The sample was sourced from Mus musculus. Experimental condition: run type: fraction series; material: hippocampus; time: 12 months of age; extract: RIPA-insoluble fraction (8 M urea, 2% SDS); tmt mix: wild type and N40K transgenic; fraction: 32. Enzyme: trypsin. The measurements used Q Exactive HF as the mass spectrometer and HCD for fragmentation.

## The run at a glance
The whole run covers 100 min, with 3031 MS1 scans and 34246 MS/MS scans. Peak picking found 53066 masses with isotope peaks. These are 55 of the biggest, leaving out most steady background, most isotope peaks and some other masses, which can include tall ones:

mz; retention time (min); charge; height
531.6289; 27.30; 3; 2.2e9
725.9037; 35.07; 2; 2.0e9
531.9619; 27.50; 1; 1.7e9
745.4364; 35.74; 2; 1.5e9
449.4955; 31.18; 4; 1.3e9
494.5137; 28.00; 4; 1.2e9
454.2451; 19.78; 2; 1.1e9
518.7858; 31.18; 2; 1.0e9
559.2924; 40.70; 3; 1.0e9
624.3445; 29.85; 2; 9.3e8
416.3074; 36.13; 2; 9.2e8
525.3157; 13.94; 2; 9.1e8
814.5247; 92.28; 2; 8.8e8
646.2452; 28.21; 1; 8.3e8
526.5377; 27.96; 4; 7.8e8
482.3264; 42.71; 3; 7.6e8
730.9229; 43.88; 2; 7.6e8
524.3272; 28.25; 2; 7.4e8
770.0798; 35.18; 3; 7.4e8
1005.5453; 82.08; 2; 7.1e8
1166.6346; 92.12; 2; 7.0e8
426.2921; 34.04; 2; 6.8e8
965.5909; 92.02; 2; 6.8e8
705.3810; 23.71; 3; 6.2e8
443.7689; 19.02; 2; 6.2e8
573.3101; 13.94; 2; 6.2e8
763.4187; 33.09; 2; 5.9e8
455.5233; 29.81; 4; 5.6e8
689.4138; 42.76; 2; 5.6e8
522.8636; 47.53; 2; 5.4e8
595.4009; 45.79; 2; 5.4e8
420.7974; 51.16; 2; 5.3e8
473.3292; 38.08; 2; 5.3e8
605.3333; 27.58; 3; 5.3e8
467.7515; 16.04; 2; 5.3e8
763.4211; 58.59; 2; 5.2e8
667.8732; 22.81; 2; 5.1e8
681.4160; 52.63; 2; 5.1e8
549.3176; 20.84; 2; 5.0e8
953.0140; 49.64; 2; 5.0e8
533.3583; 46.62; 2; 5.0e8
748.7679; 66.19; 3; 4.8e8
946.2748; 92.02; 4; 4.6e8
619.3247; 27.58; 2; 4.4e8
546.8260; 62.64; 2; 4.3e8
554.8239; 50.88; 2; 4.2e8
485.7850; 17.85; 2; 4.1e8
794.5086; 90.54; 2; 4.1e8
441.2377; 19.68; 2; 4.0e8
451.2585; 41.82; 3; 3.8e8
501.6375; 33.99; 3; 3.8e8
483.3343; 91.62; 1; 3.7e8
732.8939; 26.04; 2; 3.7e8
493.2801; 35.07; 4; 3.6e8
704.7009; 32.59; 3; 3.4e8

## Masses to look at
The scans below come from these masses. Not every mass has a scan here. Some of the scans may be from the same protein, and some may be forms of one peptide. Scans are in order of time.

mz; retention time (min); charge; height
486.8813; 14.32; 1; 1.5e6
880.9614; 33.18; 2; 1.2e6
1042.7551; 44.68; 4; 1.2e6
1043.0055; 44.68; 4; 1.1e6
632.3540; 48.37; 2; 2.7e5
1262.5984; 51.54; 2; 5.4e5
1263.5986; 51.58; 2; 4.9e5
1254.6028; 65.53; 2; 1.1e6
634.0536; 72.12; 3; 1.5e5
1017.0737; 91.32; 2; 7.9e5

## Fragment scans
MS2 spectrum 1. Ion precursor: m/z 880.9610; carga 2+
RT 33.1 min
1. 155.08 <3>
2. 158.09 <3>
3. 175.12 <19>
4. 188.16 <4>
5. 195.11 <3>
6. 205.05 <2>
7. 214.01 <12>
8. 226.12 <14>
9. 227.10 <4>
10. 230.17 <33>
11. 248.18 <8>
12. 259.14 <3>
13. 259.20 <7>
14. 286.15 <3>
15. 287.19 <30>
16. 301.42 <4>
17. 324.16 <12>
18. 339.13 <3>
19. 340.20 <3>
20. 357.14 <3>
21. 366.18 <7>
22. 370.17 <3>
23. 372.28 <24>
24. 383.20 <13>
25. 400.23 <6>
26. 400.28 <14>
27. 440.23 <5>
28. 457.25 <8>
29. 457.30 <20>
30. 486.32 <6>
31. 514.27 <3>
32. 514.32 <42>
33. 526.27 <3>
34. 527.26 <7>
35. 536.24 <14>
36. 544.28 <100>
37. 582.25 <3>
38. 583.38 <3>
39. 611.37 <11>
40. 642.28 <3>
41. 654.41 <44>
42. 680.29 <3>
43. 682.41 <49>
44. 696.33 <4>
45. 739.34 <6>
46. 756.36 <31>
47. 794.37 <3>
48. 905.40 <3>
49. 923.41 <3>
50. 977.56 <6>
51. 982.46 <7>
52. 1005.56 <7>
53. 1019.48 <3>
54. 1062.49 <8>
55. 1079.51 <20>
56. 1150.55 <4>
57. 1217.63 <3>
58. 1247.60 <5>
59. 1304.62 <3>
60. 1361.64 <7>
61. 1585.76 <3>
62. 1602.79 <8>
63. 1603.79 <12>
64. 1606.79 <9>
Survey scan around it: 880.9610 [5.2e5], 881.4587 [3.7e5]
Peptide call: [TMT6plex]-GLGGPAPPEPDSGPQR
Probability: 99%
Fragment annotation:
internal GP: 155.08
y1-NH3: 158.09
y1: 175.12
internal PP: 195.11
internal PQ: 226.12
internal PE: 227.10
tag ion: 230.17
a1: 259.20
y2-NH3: 286.15
b1: 287.19
internal PPE: 324.16
internal PDSG: 357.14
internal SGPQ: 370.17
a2: 372.28
y3-NH3: 383.20
y3: 400.23
b2: 400.28
y4-NH3: 440.23
y4: 457.25
b3: 457.30
a4: 486.32
b4: 514.32
y5-H2O: 526.27
y5-NH3: 527.26
internal PPEPD: 536.24
y5: 544.28
internal PDSGPQ: 582.25
a5: 583.38
b5: 611.37
y6-NH3: 642.28
a6: 654.41
b6: 682.41
y7-NH3: 739.34
y7: 756.36
a9: 977.56
y9: 982.46
b9: 1005.56
y10-NH3: 1062.49
y10: 1079.51
y11: 1150.55
b11: 1217.63
y12: 1247.60
y13: 1304.62
y14: 1361.64

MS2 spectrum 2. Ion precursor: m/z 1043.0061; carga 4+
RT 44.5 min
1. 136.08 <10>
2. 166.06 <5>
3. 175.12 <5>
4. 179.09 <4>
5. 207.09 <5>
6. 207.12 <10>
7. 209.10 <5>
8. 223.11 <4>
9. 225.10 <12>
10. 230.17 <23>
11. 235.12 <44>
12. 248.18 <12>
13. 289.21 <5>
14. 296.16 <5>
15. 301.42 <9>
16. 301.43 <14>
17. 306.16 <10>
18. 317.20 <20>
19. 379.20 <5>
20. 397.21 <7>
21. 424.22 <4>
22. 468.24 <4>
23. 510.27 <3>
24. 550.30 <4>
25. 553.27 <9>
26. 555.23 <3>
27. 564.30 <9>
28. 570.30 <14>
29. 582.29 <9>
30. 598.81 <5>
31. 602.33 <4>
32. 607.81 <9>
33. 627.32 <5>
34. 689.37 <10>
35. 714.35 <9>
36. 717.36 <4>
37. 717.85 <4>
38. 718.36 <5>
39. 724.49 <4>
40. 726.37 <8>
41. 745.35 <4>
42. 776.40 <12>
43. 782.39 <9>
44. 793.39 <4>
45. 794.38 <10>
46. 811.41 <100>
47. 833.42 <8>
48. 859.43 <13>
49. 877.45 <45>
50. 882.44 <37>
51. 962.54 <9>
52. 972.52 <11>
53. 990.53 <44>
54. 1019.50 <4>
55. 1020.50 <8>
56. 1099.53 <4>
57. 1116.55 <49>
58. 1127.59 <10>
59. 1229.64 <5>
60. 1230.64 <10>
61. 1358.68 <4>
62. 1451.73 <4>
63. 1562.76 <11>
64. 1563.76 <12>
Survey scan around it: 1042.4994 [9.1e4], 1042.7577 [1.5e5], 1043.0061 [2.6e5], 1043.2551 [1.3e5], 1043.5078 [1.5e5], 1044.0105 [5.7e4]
Peptide call: [TMT6plex]-SPSTSSTIHSYGQPPTTANYGSQTEELPHAPSGPPGSGR isolated at M+2
Probability: 90%
Fragment annotation:
immonium Y: 136.08
y1: 175.12
internal HS-H2O: 207.09
internal PH-CO: 207.12
internal HA: 209.10
internal HS: 225.10
tag ion: 230.17
internal PH: 235.12
a1: 289.21
internal PPT: 296.16
internal PHA: 306.16
b1: 317.20
internal PPTT: 397.21
internal QPPT: 424.22
internal PPTTA: 468.24
y6-NH3: 553.27
b9++: 564.30
y6: 570.30
internal PPTTAN: 582.29
b10-H2O++: 598.81
b4: 602.33
b10++: 607.81
y7: 627.32
b5: 689.37
y8: 714.35
b12++: 717.85
b12++ isotope: 718.36
b6: 776.40
y9-H2O: 793.39
y9-NH3: 794.38
y9: 811.41
b7-H2O: 859.43
b7: 877.45
y10: 882.44
a8: 962.54
b8-H2O: 972.52
b8: 990.53
y11: 1019.50
y11 isotope: 1020.50
y12-NH3: 1099.53
y12: 1116.55
b9: 1127.59
y13: 1229.64
y13 isotope: 1230.64
y14: 1358.68
b13: 1562.76
b13 isotope: 1563.76

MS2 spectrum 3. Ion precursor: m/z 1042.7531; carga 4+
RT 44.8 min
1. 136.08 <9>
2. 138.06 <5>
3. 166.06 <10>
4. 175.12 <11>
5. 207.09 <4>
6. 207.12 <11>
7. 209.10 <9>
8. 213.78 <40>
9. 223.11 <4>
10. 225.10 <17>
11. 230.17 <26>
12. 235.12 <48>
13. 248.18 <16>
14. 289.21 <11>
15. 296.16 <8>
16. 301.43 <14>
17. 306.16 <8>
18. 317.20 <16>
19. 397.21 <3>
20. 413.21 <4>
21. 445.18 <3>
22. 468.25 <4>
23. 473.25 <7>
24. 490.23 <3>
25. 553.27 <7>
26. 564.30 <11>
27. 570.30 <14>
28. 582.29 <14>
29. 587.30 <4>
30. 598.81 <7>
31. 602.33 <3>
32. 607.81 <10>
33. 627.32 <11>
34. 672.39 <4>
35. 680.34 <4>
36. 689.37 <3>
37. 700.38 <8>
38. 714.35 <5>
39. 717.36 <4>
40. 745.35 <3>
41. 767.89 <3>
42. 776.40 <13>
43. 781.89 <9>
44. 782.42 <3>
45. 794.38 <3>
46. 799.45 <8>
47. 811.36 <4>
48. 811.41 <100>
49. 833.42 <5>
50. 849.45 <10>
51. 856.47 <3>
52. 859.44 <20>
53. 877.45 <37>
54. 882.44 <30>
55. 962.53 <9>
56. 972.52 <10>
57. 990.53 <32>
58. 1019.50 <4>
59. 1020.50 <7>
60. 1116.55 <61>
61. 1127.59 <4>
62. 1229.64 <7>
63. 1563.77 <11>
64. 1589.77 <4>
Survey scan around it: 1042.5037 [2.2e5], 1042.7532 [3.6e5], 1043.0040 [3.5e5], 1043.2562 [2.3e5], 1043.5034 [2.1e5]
Peptide call: [TMT6plex]-SPSTSSTIHSYGQPPTTANYGSQTEELPHAPSGPPGSGR isolated at M+1
Probability: 80%
Close rivals: [TMT6plex]-SPSTSSTIHSYGQPPTTAN[Deamidated]YGSQTEELPHAPSGPPGSGR - 10%
A deamidated peptide is hard to tell from a heavier isotope of the unmodified one.
Fragment annotation (top candidate):
immonium Y: 136.08
y1: 175.12
internal HS-H2O: 207.09
internal PH-CO: 207.12
internal HA: 209.10
internal HS: 225.10
tag ion: 230.17
internal PH: 235.12
a1: 289.21
internal PPT: 296.16
internal PHA: 306.16
b1: 317.20
internal PPTT: 397.21
internal HSYG: 445.18
internal PPTTA: 468.25
y5: 473.25
y6-NH3: 553.27
b9++: 564.30
y6: 570.30
internal PPTTAN: 582.29
b10-H2O++: 598.81
b4: 602.33
b10++: 607.81
y7: 627.32
b11-H2O++: 680.34
b5: 689.37
y8: 714.35
b6: 776.40
b13++: 781.89
y9-NH3: 794.38
y9: 811.41
a7: 849.45
b7-H2O: 859.44
b7: 877.45
y10: 882.44
a8: 962.53
b8-H2O: 972.52
b8: 990.53
y11: 1019.50
y11 isotope: 1020.50
y12: 1116.55
b9: 1127.59
y13: 1229.64

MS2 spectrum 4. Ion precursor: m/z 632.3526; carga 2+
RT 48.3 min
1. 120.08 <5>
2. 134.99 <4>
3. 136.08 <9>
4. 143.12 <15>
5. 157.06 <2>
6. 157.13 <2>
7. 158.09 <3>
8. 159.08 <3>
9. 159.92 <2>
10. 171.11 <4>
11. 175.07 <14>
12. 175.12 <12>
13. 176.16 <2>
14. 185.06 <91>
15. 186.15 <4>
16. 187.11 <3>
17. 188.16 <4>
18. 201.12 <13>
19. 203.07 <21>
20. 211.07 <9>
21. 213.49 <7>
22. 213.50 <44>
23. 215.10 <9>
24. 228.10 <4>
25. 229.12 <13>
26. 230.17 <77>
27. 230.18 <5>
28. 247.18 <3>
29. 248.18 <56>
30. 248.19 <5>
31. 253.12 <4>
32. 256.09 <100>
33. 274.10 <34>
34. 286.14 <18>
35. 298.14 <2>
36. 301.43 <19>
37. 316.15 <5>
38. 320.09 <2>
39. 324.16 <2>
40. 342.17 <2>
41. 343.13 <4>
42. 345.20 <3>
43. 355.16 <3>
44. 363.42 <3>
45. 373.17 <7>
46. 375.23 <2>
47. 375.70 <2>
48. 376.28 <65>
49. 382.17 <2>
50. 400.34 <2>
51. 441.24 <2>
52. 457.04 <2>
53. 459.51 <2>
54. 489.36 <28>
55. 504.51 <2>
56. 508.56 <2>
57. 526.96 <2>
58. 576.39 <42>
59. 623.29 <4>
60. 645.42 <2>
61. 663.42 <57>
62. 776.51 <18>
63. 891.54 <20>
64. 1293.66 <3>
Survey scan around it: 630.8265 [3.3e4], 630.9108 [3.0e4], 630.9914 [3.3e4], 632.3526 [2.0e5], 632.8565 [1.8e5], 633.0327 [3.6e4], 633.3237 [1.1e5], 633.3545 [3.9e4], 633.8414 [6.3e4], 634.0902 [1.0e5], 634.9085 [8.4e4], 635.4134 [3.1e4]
Peptide call: DSAVDLSSLK[TMT6plex]
Probability: 99%
Fragment annotation:
internal AV-CO: 143.12
internal SA: 159.08
internal AV: 171.11
a2: 175.07
b2-H2O: 185.06
internal VD-CO: 187.11
internal LS: 201.12
b2: 203.07
internal VD: 215.10
internal DL: 229.12
tag ion: 230.17
b3-H2O: 256.09
b3: 274.10
internal AVD: 286.14
internal DLS-H2O: 298.14
internal DLS: 316.15
b4-H2O: 355.16
b4: 373.17
y1: 376.28
y2: 489.36
y3: 576.39
y4-H2O: 645.42
y4: 663.42
y5: 776.51
y6: 891.54

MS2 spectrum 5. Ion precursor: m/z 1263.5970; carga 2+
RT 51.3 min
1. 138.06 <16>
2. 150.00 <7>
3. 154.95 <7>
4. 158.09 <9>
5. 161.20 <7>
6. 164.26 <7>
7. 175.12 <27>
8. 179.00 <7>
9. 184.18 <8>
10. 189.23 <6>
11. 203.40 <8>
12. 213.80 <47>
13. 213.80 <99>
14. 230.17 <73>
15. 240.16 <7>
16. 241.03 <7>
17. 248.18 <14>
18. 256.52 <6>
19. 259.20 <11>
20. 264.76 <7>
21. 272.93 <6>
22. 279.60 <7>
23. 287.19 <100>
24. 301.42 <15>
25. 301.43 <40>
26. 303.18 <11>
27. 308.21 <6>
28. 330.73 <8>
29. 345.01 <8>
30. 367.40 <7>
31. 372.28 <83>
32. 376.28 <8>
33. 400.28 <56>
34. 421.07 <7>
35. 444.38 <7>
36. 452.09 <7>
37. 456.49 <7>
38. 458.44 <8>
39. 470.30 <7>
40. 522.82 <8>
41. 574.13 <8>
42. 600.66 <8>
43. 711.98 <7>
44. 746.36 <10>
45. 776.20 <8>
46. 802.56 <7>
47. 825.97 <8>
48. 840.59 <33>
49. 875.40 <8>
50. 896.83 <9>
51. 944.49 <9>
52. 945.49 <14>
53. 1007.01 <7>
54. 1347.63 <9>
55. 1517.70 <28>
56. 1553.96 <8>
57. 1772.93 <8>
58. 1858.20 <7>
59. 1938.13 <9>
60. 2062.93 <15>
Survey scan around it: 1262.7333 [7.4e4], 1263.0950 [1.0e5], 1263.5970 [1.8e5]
Peptide call: [TMT6plex]-GLPSSASDM[Oxidation]SLQTEEQWEAGR isolated at M+2
Probability: 75%
Close rivals: [TMT6plex]-GLPSSASDM[Oxidation]SLQ[Deamidated]TEEQWEAGR isolated at M+1 - 10%
A deamidated peptide is hard to tell from a heavier isotope of the unmodified one.
Fragment annotation (top candidate):
y1-NH3: 158.09
y1: 175.12
tag ion: 230.17
a1: 259.20
b1: 287.19
y3: 303.18
a2: 372.28
b2: 400.28
y6: 746.36
y7: 875.40
b8: 944.49
b8 isotope: 945.49

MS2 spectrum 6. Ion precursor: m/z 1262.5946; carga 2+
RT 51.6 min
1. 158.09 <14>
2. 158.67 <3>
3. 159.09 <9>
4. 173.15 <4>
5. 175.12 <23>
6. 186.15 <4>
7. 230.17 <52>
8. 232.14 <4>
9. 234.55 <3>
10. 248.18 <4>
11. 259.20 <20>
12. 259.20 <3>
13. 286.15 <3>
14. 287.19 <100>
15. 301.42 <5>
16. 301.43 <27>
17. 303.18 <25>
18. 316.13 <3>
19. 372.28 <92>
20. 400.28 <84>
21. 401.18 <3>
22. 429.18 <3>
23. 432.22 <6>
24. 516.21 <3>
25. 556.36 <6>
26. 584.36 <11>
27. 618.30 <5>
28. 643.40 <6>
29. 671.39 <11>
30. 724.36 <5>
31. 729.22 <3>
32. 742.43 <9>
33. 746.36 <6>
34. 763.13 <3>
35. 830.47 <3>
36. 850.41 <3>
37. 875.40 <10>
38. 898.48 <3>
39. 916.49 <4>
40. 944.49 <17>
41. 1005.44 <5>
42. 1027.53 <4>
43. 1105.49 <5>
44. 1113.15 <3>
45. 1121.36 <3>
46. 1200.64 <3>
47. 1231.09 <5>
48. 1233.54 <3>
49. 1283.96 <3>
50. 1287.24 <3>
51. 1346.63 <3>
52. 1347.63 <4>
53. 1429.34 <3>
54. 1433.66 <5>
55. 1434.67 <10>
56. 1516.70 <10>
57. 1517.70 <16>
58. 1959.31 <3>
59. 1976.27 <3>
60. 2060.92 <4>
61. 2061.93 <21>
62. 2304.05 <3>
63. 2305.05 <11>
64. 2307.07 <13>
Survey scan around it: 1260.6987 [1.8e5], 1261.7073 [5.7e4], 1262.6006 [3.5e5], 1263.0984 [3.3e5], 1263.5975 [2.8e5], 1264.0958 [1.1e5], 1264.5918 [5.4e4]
Peptide call: [TMT6plex]-GLPSSASDM[Oxidation]SLQTEEQWEAGR
Probability: 99%
Fragment annotation:
y1-NH3: 158.09
immonium W: 159.09
y1: 175.12
tag ion: 230.17
y2: 232.14
a1: 259.20
y3-NH3: 286.15
b1: 287.19
y3: 303.18
internal WE: 316.13
a2: 372.28
b2: 400.28
y4: 432.22
a4: 556.36
b4: 584.36
y5: 618.30
a5: 643.40
b5: 671.39
b6: 742.43
y6: 746.36
y7: 875.40
a8: 916.49
b8: 944.49
b9-CH4SO: 1027.53
y9: 1105.49
y10: 1233.54
y11: 1346.63
y11 isotope: 1347.63
y12: 1433.66
y13-CH4SO: 1516.70
y13-CH4SO isotope: 1517.70
y19-CH4SO: 2060.92

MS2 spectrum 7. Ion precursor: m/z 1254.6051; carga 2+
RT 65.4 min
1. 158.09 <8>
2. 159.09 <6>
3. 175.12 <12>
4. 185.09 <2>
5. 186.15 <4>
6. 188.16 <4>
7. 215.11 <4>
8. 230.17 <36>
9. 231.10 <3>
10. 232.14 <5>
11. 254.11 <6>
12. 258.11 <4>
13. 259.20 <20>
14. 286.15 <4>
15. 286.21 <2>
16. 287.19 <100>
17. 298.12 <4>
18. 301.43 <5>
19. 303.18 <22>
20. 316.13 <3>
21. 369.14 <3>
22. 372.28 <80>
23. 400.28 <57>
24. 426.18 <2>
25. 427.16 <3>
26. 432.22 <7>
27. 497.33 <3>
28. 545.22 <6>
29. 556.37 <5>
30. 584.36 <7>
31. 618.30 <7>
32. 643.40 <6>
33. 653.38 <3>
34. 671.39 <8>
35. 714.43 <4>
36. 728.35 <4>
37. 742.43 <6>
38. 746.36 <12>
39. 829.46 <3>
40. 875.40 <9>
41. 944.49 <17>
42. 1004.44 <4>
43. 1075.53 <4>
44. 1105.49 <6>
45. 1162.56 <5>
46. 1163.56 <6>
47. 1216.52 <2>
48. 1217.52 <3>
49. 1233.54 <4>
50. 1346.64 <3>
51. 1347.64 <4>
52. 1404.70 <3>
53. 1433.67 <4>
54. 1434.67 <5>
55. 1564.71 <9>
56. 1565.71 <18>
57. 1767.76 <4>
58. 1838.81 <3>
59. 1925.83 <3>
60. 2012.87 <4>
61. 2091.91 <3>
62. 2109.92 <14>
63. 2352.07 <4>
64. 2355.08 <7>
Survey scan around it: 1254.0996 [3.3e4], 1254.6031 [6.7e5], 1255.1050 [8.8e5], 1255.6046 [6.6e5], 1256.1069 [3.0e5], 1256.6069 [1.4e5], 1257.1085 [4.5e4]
Against scan 6, the neutral mass is about 15.98 Da lighter. Recurring here: scan 6's y4, y5, y6, y7, y9, y10, y11 and y12.
Peptide call: [TMT6plex]-GLPSSASDMSLQTEEQWEAGR
Probability: 99%
Fragment annotation:
y1-NH3: 158.09
immonium W: 159.09
y1: 175.12
internal PS: 185.09
y2-NH3: 215.11
tag ion: 230.17
internal TE: 231.10
y2: 232.14
internal EQ: 258.11
a1: 259.20
y3-NH3: 286.15
b1: 287.19
internal WE-H2O: 298.12
y3: 303.18
internal WE: 316.13
a2: 372.28
b2: 400.28
y4: 432.22
b3: 497.33
internal PSSASD: 545.22
a4: 556.37
b4: 584.36
y5: 618.30
a5: 643.40
b5-H2O: 653.38
b5: 671.39
a6: 714.43
y6-H2O: 728.35
b6: 742.43
y6: 746.36
b7: 829.46
y7: 875.40
b8: 944.49
y8: 1004.44
b9: 1075.53
y9: 1105.49
b10: 1162.56
b10 isotope: 1163.56
y10-NH3: 1216.52
y10-NH3 isotope: 1217.52
y10: 1233.54
y11: 1346.64
y11 isotope: 1347.64
y12: 1433.67
y12 isotope: 1434.67
y13: 1564.71
y19-NH3: 2091.91

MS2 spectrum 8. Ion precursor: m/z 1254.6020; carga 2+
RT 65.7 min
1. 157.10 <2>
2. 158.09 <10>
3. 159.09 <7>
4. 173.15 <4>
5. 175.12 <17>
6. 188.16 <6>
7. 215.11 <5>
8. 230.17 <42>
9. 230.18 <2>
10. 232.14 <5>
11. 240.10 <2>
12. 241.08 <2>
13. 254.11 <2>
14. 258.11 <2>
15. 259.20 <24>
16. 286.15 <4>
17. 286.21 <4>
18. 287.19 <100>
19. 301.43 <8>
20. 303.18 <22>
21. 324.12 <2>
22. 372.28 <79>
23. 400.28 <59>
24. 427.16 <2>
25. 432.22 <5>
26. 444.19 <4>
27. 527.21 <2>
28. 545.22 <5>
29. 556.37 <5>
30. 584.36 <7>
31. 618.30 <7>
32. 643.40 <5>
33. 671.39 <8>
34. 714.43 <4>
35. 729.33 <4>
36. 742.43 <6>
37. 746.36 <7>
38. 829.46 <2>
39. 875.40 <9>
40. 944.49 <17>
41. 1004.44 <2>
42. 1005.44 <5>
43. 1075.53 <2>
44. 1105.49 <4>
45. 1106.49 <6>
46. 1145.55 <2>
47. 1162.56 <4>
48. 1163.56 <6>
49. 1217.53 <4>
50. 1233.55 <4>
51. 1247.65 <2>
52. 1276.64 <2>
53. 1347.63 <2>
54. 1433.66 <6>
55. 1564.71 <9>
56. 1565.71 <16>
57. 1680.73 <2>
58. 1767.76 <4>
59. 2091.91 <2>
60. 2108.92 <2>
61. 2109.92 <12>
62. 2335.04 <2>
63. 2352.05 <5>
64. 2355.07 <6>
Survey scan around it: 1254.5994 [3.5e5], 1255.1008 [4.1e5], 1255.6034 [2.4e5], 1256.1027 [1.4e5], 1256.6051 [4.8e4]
Same precursor as scan 7 and at about the same time. The peaks in common include scan 7's y5, y6, y7, y8, y9, y10, y12 and y13.
Peptide call: [TMT6plex]-GLPSSASDMSLQTEEQWEAGR
Probability: 99%
Fragment annotation:
y1-NH3: 158.09
immonium W: 159.09
y1: 175.12
y2-NH3: 215.11
tag ion: 230.17
y2: 232.14
internal EQ-H2O: 240.10
internal EQ: 258.11
a1: 259.20
y3-NH3: 286.15
b1: 287.19
y3: 303.18
a2: 372.28
b2: 400.28
y4: 432.22
internal EQW: 444.19
internal PSSASD: 545.22
a4: 556.37
b4: 584.36
y5: 618.30
a5: 643.40
b5: 671.39
a6: 714.43
y6-NH3: 729.33
b6: 742.43
y6: 746.36
b7: 829.46
y7: 875.40
b8: 944.49
y8: 1004.44
b9: 1075.53
y9: 1105.49
b10: 1162.56
b10 isotope: 1163.56
y10: 1233.55
y12: 1433.66
y13: 1564.71
y19-NH3: 2091.91
y19: 2108.92

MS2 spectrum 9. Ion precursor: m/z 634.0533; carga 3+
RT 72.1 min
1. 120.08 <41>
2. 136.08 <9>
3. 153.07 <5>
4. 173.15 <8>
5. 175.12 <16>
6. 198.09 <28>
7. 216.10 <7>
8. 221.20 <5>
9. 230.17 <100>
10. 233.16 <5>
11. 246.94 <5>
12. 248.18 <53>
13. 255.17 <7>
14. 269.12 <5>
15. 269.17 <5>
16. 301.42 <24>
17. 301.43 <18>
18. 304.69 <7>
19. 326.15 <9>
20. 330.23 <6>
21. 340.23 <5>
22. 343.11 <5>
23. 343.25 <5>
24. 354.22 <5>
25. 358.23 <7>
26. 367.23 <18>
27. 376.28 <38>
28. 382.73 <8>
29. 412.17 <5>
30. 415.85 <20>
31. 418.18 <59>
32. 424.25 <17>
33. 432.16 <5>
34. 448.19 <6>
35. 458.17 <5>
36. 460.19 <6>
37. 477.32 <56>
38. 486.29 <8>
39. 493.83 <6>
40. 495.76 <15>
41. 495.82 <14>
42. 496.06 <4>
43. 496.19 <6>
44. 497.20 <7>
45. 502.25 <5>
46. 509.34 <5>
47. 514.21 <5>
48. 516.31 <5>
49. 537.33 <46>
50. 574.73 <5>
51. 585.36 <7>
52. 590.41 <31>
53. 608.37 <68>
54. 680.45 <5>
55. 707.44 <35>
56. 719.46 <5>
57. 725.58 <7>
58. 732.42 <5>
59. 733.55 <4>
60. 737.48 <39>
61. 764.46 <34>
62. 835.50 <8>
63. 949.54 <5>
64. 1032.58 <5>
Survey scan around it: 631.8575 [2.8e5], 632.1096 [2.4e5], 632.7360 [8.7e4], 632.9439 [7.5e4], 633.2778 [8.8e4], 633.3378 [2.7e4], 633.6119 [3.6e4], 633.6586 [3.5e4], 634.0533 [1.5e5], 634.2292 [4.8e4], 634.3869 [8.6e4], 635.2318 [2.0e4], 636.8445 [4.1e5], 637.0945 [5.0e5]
Peptide call: [TMT6plex]-HGLAVGANTIFLTK[TMT6plex]
Probability: 99%
Fragment annotation:
immonium F: 120.08
internal NT-H2O: 198.09
internal NT: 216.10
tag ion: 230.17
b3++: 269.17
b4++: 304.69
b5++: 354.22
b1: 367.23
y1: 376.28
b6++: 382.73
b2: 424.25
y2: 477.32
a3: 509.34
b3: 537.33
y3: 590.41
b4: 608.37
b5: 707.44
y4-H2O: 719.46
y4: 737.48
b6: 764.46
b7: 835.50
b8: 949.54
b9-H2O: 1032.58

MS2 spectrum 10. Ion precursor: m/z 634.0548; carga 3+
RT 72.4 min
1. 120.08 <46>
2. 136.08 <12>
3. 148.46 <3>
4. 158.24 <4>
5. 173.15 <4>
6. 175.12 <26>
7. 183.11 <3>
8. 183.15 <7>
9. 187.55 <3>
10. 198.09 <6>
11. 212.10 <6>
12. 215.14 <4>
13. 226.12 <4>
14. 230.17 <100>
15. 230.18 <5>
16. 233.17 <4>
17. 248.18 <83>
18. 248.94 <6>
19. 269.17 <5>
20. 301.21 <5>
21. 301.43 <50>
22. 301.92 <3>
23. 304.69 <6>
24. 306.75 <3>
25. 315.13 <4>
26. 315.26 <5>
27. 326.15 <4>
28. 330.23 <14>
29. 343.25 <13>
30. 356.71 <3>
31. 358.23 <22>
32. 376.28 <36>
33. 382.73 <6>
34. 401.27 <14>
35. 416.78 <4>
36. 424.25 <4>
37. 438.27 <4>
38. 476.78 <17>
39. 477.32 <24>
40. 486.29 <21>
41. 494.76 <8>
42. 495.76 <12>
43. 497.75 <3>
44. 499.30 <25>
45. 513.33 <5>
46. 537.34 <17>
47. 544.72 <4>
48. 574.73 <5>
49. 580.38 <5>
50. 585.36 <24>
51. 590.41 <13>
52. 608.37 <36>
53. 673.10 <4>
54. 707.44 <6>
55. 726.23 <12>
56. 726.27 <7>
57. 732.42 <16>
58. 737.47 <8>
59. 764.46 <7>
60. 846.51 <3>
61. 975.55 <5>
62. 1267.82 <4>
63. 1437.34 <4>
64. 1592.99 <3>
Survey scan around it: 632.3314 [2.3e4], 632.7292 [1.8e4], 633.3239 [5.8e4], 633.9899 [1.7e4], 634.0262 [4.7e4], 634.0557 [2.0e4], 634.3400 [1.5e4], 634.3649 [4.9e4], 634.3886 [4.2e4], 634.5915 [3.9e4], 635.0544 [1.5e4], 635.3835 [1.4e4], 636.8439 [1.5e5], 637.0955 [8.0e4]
Same precursor as scan 9 and at about the same time. Recurring here: that scan's b4++, b5, b6, b6++, y1, y2, y3 and y4.
Peptide call: [TMT6plex]-HGLAVGANTIFLTK[TMT6plex]
Probability: 99%
Fragment annotation:
immonium F: 120.08
tag ion: 230.17
b3++: 269.17
b4++: 304.69
y1: 376.28
b6++: 382.73
y5-H2O++: 416.78
b2: 424.25
y2: 477.32
b3: 537.34
a4: 580.38
y3: 590.41
b4: 608.37
b5: 707.44
y4: 737.47
b6: 764.46

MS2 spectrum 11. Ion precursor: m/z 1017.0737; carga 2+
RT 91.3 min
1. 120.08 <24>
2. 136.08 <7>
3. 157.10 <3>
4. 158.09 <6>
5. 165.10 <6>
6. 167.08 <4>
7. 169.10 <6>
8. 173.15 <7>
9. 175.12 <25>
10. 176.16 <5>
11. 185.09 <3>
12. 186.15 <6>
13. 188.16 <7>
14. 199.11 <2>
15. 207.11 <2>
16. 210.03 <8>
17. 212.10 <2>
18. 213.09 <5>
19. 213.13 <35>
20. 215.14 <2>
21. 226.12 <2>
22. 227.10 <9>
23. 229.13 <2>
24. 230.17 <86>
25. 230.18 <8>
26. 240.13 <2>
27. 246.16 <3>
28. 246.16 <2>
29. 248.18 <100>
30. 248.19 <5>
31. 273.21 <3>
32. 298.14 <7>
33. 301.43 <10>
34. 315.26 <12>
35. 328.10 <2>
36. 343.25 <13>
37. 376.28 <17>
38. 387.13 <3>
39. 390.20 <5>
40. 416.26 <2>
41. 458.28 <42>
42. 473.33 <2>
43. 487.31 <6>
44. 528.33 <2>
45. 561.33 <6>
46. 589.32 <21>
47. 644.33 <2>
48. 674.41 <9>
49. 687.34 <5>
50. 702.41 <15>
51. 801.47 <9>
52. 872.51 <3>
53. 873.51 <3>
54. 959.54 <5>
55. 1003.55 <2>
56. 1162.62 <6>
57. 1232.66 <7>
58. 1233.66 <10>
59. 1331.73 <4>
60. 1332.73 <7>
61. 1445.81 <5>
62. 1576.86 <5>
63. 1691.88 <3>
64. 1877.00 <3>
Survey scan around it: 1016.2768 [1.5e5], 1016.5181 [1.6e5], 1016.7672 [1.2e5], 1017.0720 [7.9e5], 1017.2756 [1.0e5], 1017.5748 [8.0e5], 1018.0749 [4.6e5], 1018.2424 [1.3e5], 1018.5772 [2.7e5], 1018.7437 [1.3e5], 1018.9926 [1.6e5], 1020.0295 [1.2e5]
Peptide call: [TMT6plex]-LDMLVASAGTGGTITGIAR
Probability: 99%
Fragment annotation:
y1-NH3: 158.09
y1: 175.12
y2-NH3: 229.13
tag ion: 230.17
y2: 246.16
a1: 315.26
b1: 343.25
y4: 416.26
b2: 458.28
a3: 561.33
b3: 589.32
a4: 674.41
b4: 702.41
b5: 801.47
b6: 872.51
b6 isotope: 873.51
b7: 959.54
y11: 1003.55
y14: 1232.66
y15: 1331.73
y15 isotope: 1332.73

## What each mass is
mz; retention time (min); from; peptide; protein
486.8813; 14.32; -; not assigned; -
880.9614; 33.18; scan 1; [TMT6plex]-GLGGPAPPEPDSGPQR; Cnnm2
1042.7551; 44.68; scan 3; [TMT6plex]-SPSTSSTIHSYGQPPTTANYGSQTEELPHAPSGPPGSGR isolated at M+1 (uncertain); Bsn
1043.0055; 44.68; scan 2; [TMT6plex]-SPSTSSTIHSYGQPPTTANYGSQTEELPHAPSGPPGSGR isolated at M+2; Bsn
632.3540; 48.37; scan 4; DSAVDLSSLK[TMT6plex]; Bsn
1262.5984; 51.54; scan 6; [TMT6plex]-GLPSSASDM[Oxidation]SLQTEEQWEAGR; Bsn
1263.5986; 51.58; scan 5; [TMT6plex]-GLPSSASDM[Oxidation]SLQTEEQWEAGR isolated at M+2 (uncertain); Bsn
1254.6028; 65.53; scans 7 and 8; [TMT6plex]-GLPSSASDMSLQTEEQWEAGR; Bsn
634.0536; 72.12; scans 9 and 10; [TMT6plex]-HGLAVGANTIFLTK[TMT6plex]; Cnnm2
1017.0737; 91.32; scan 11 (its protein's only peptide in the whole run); [TMT6plex]-LDMLVASAGTGGTITGIAR; Cbs (rests on one peptide)

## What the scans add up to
- Scans 1, 9 and 10: 2 peptides of Metal transporter CNNM2 (Cnnm2, Q3TWN3). These scans cover residues 134-149 and 367-380 of its 875 residues.
- Scans 2, 3, 4, 5, 6, 7 and 8: 3 peptides of Protein bassoon (Bsn, O88737). These scans cover residues 1414-1452, 2016-2025 and 2538-2558 of its 3942 residues.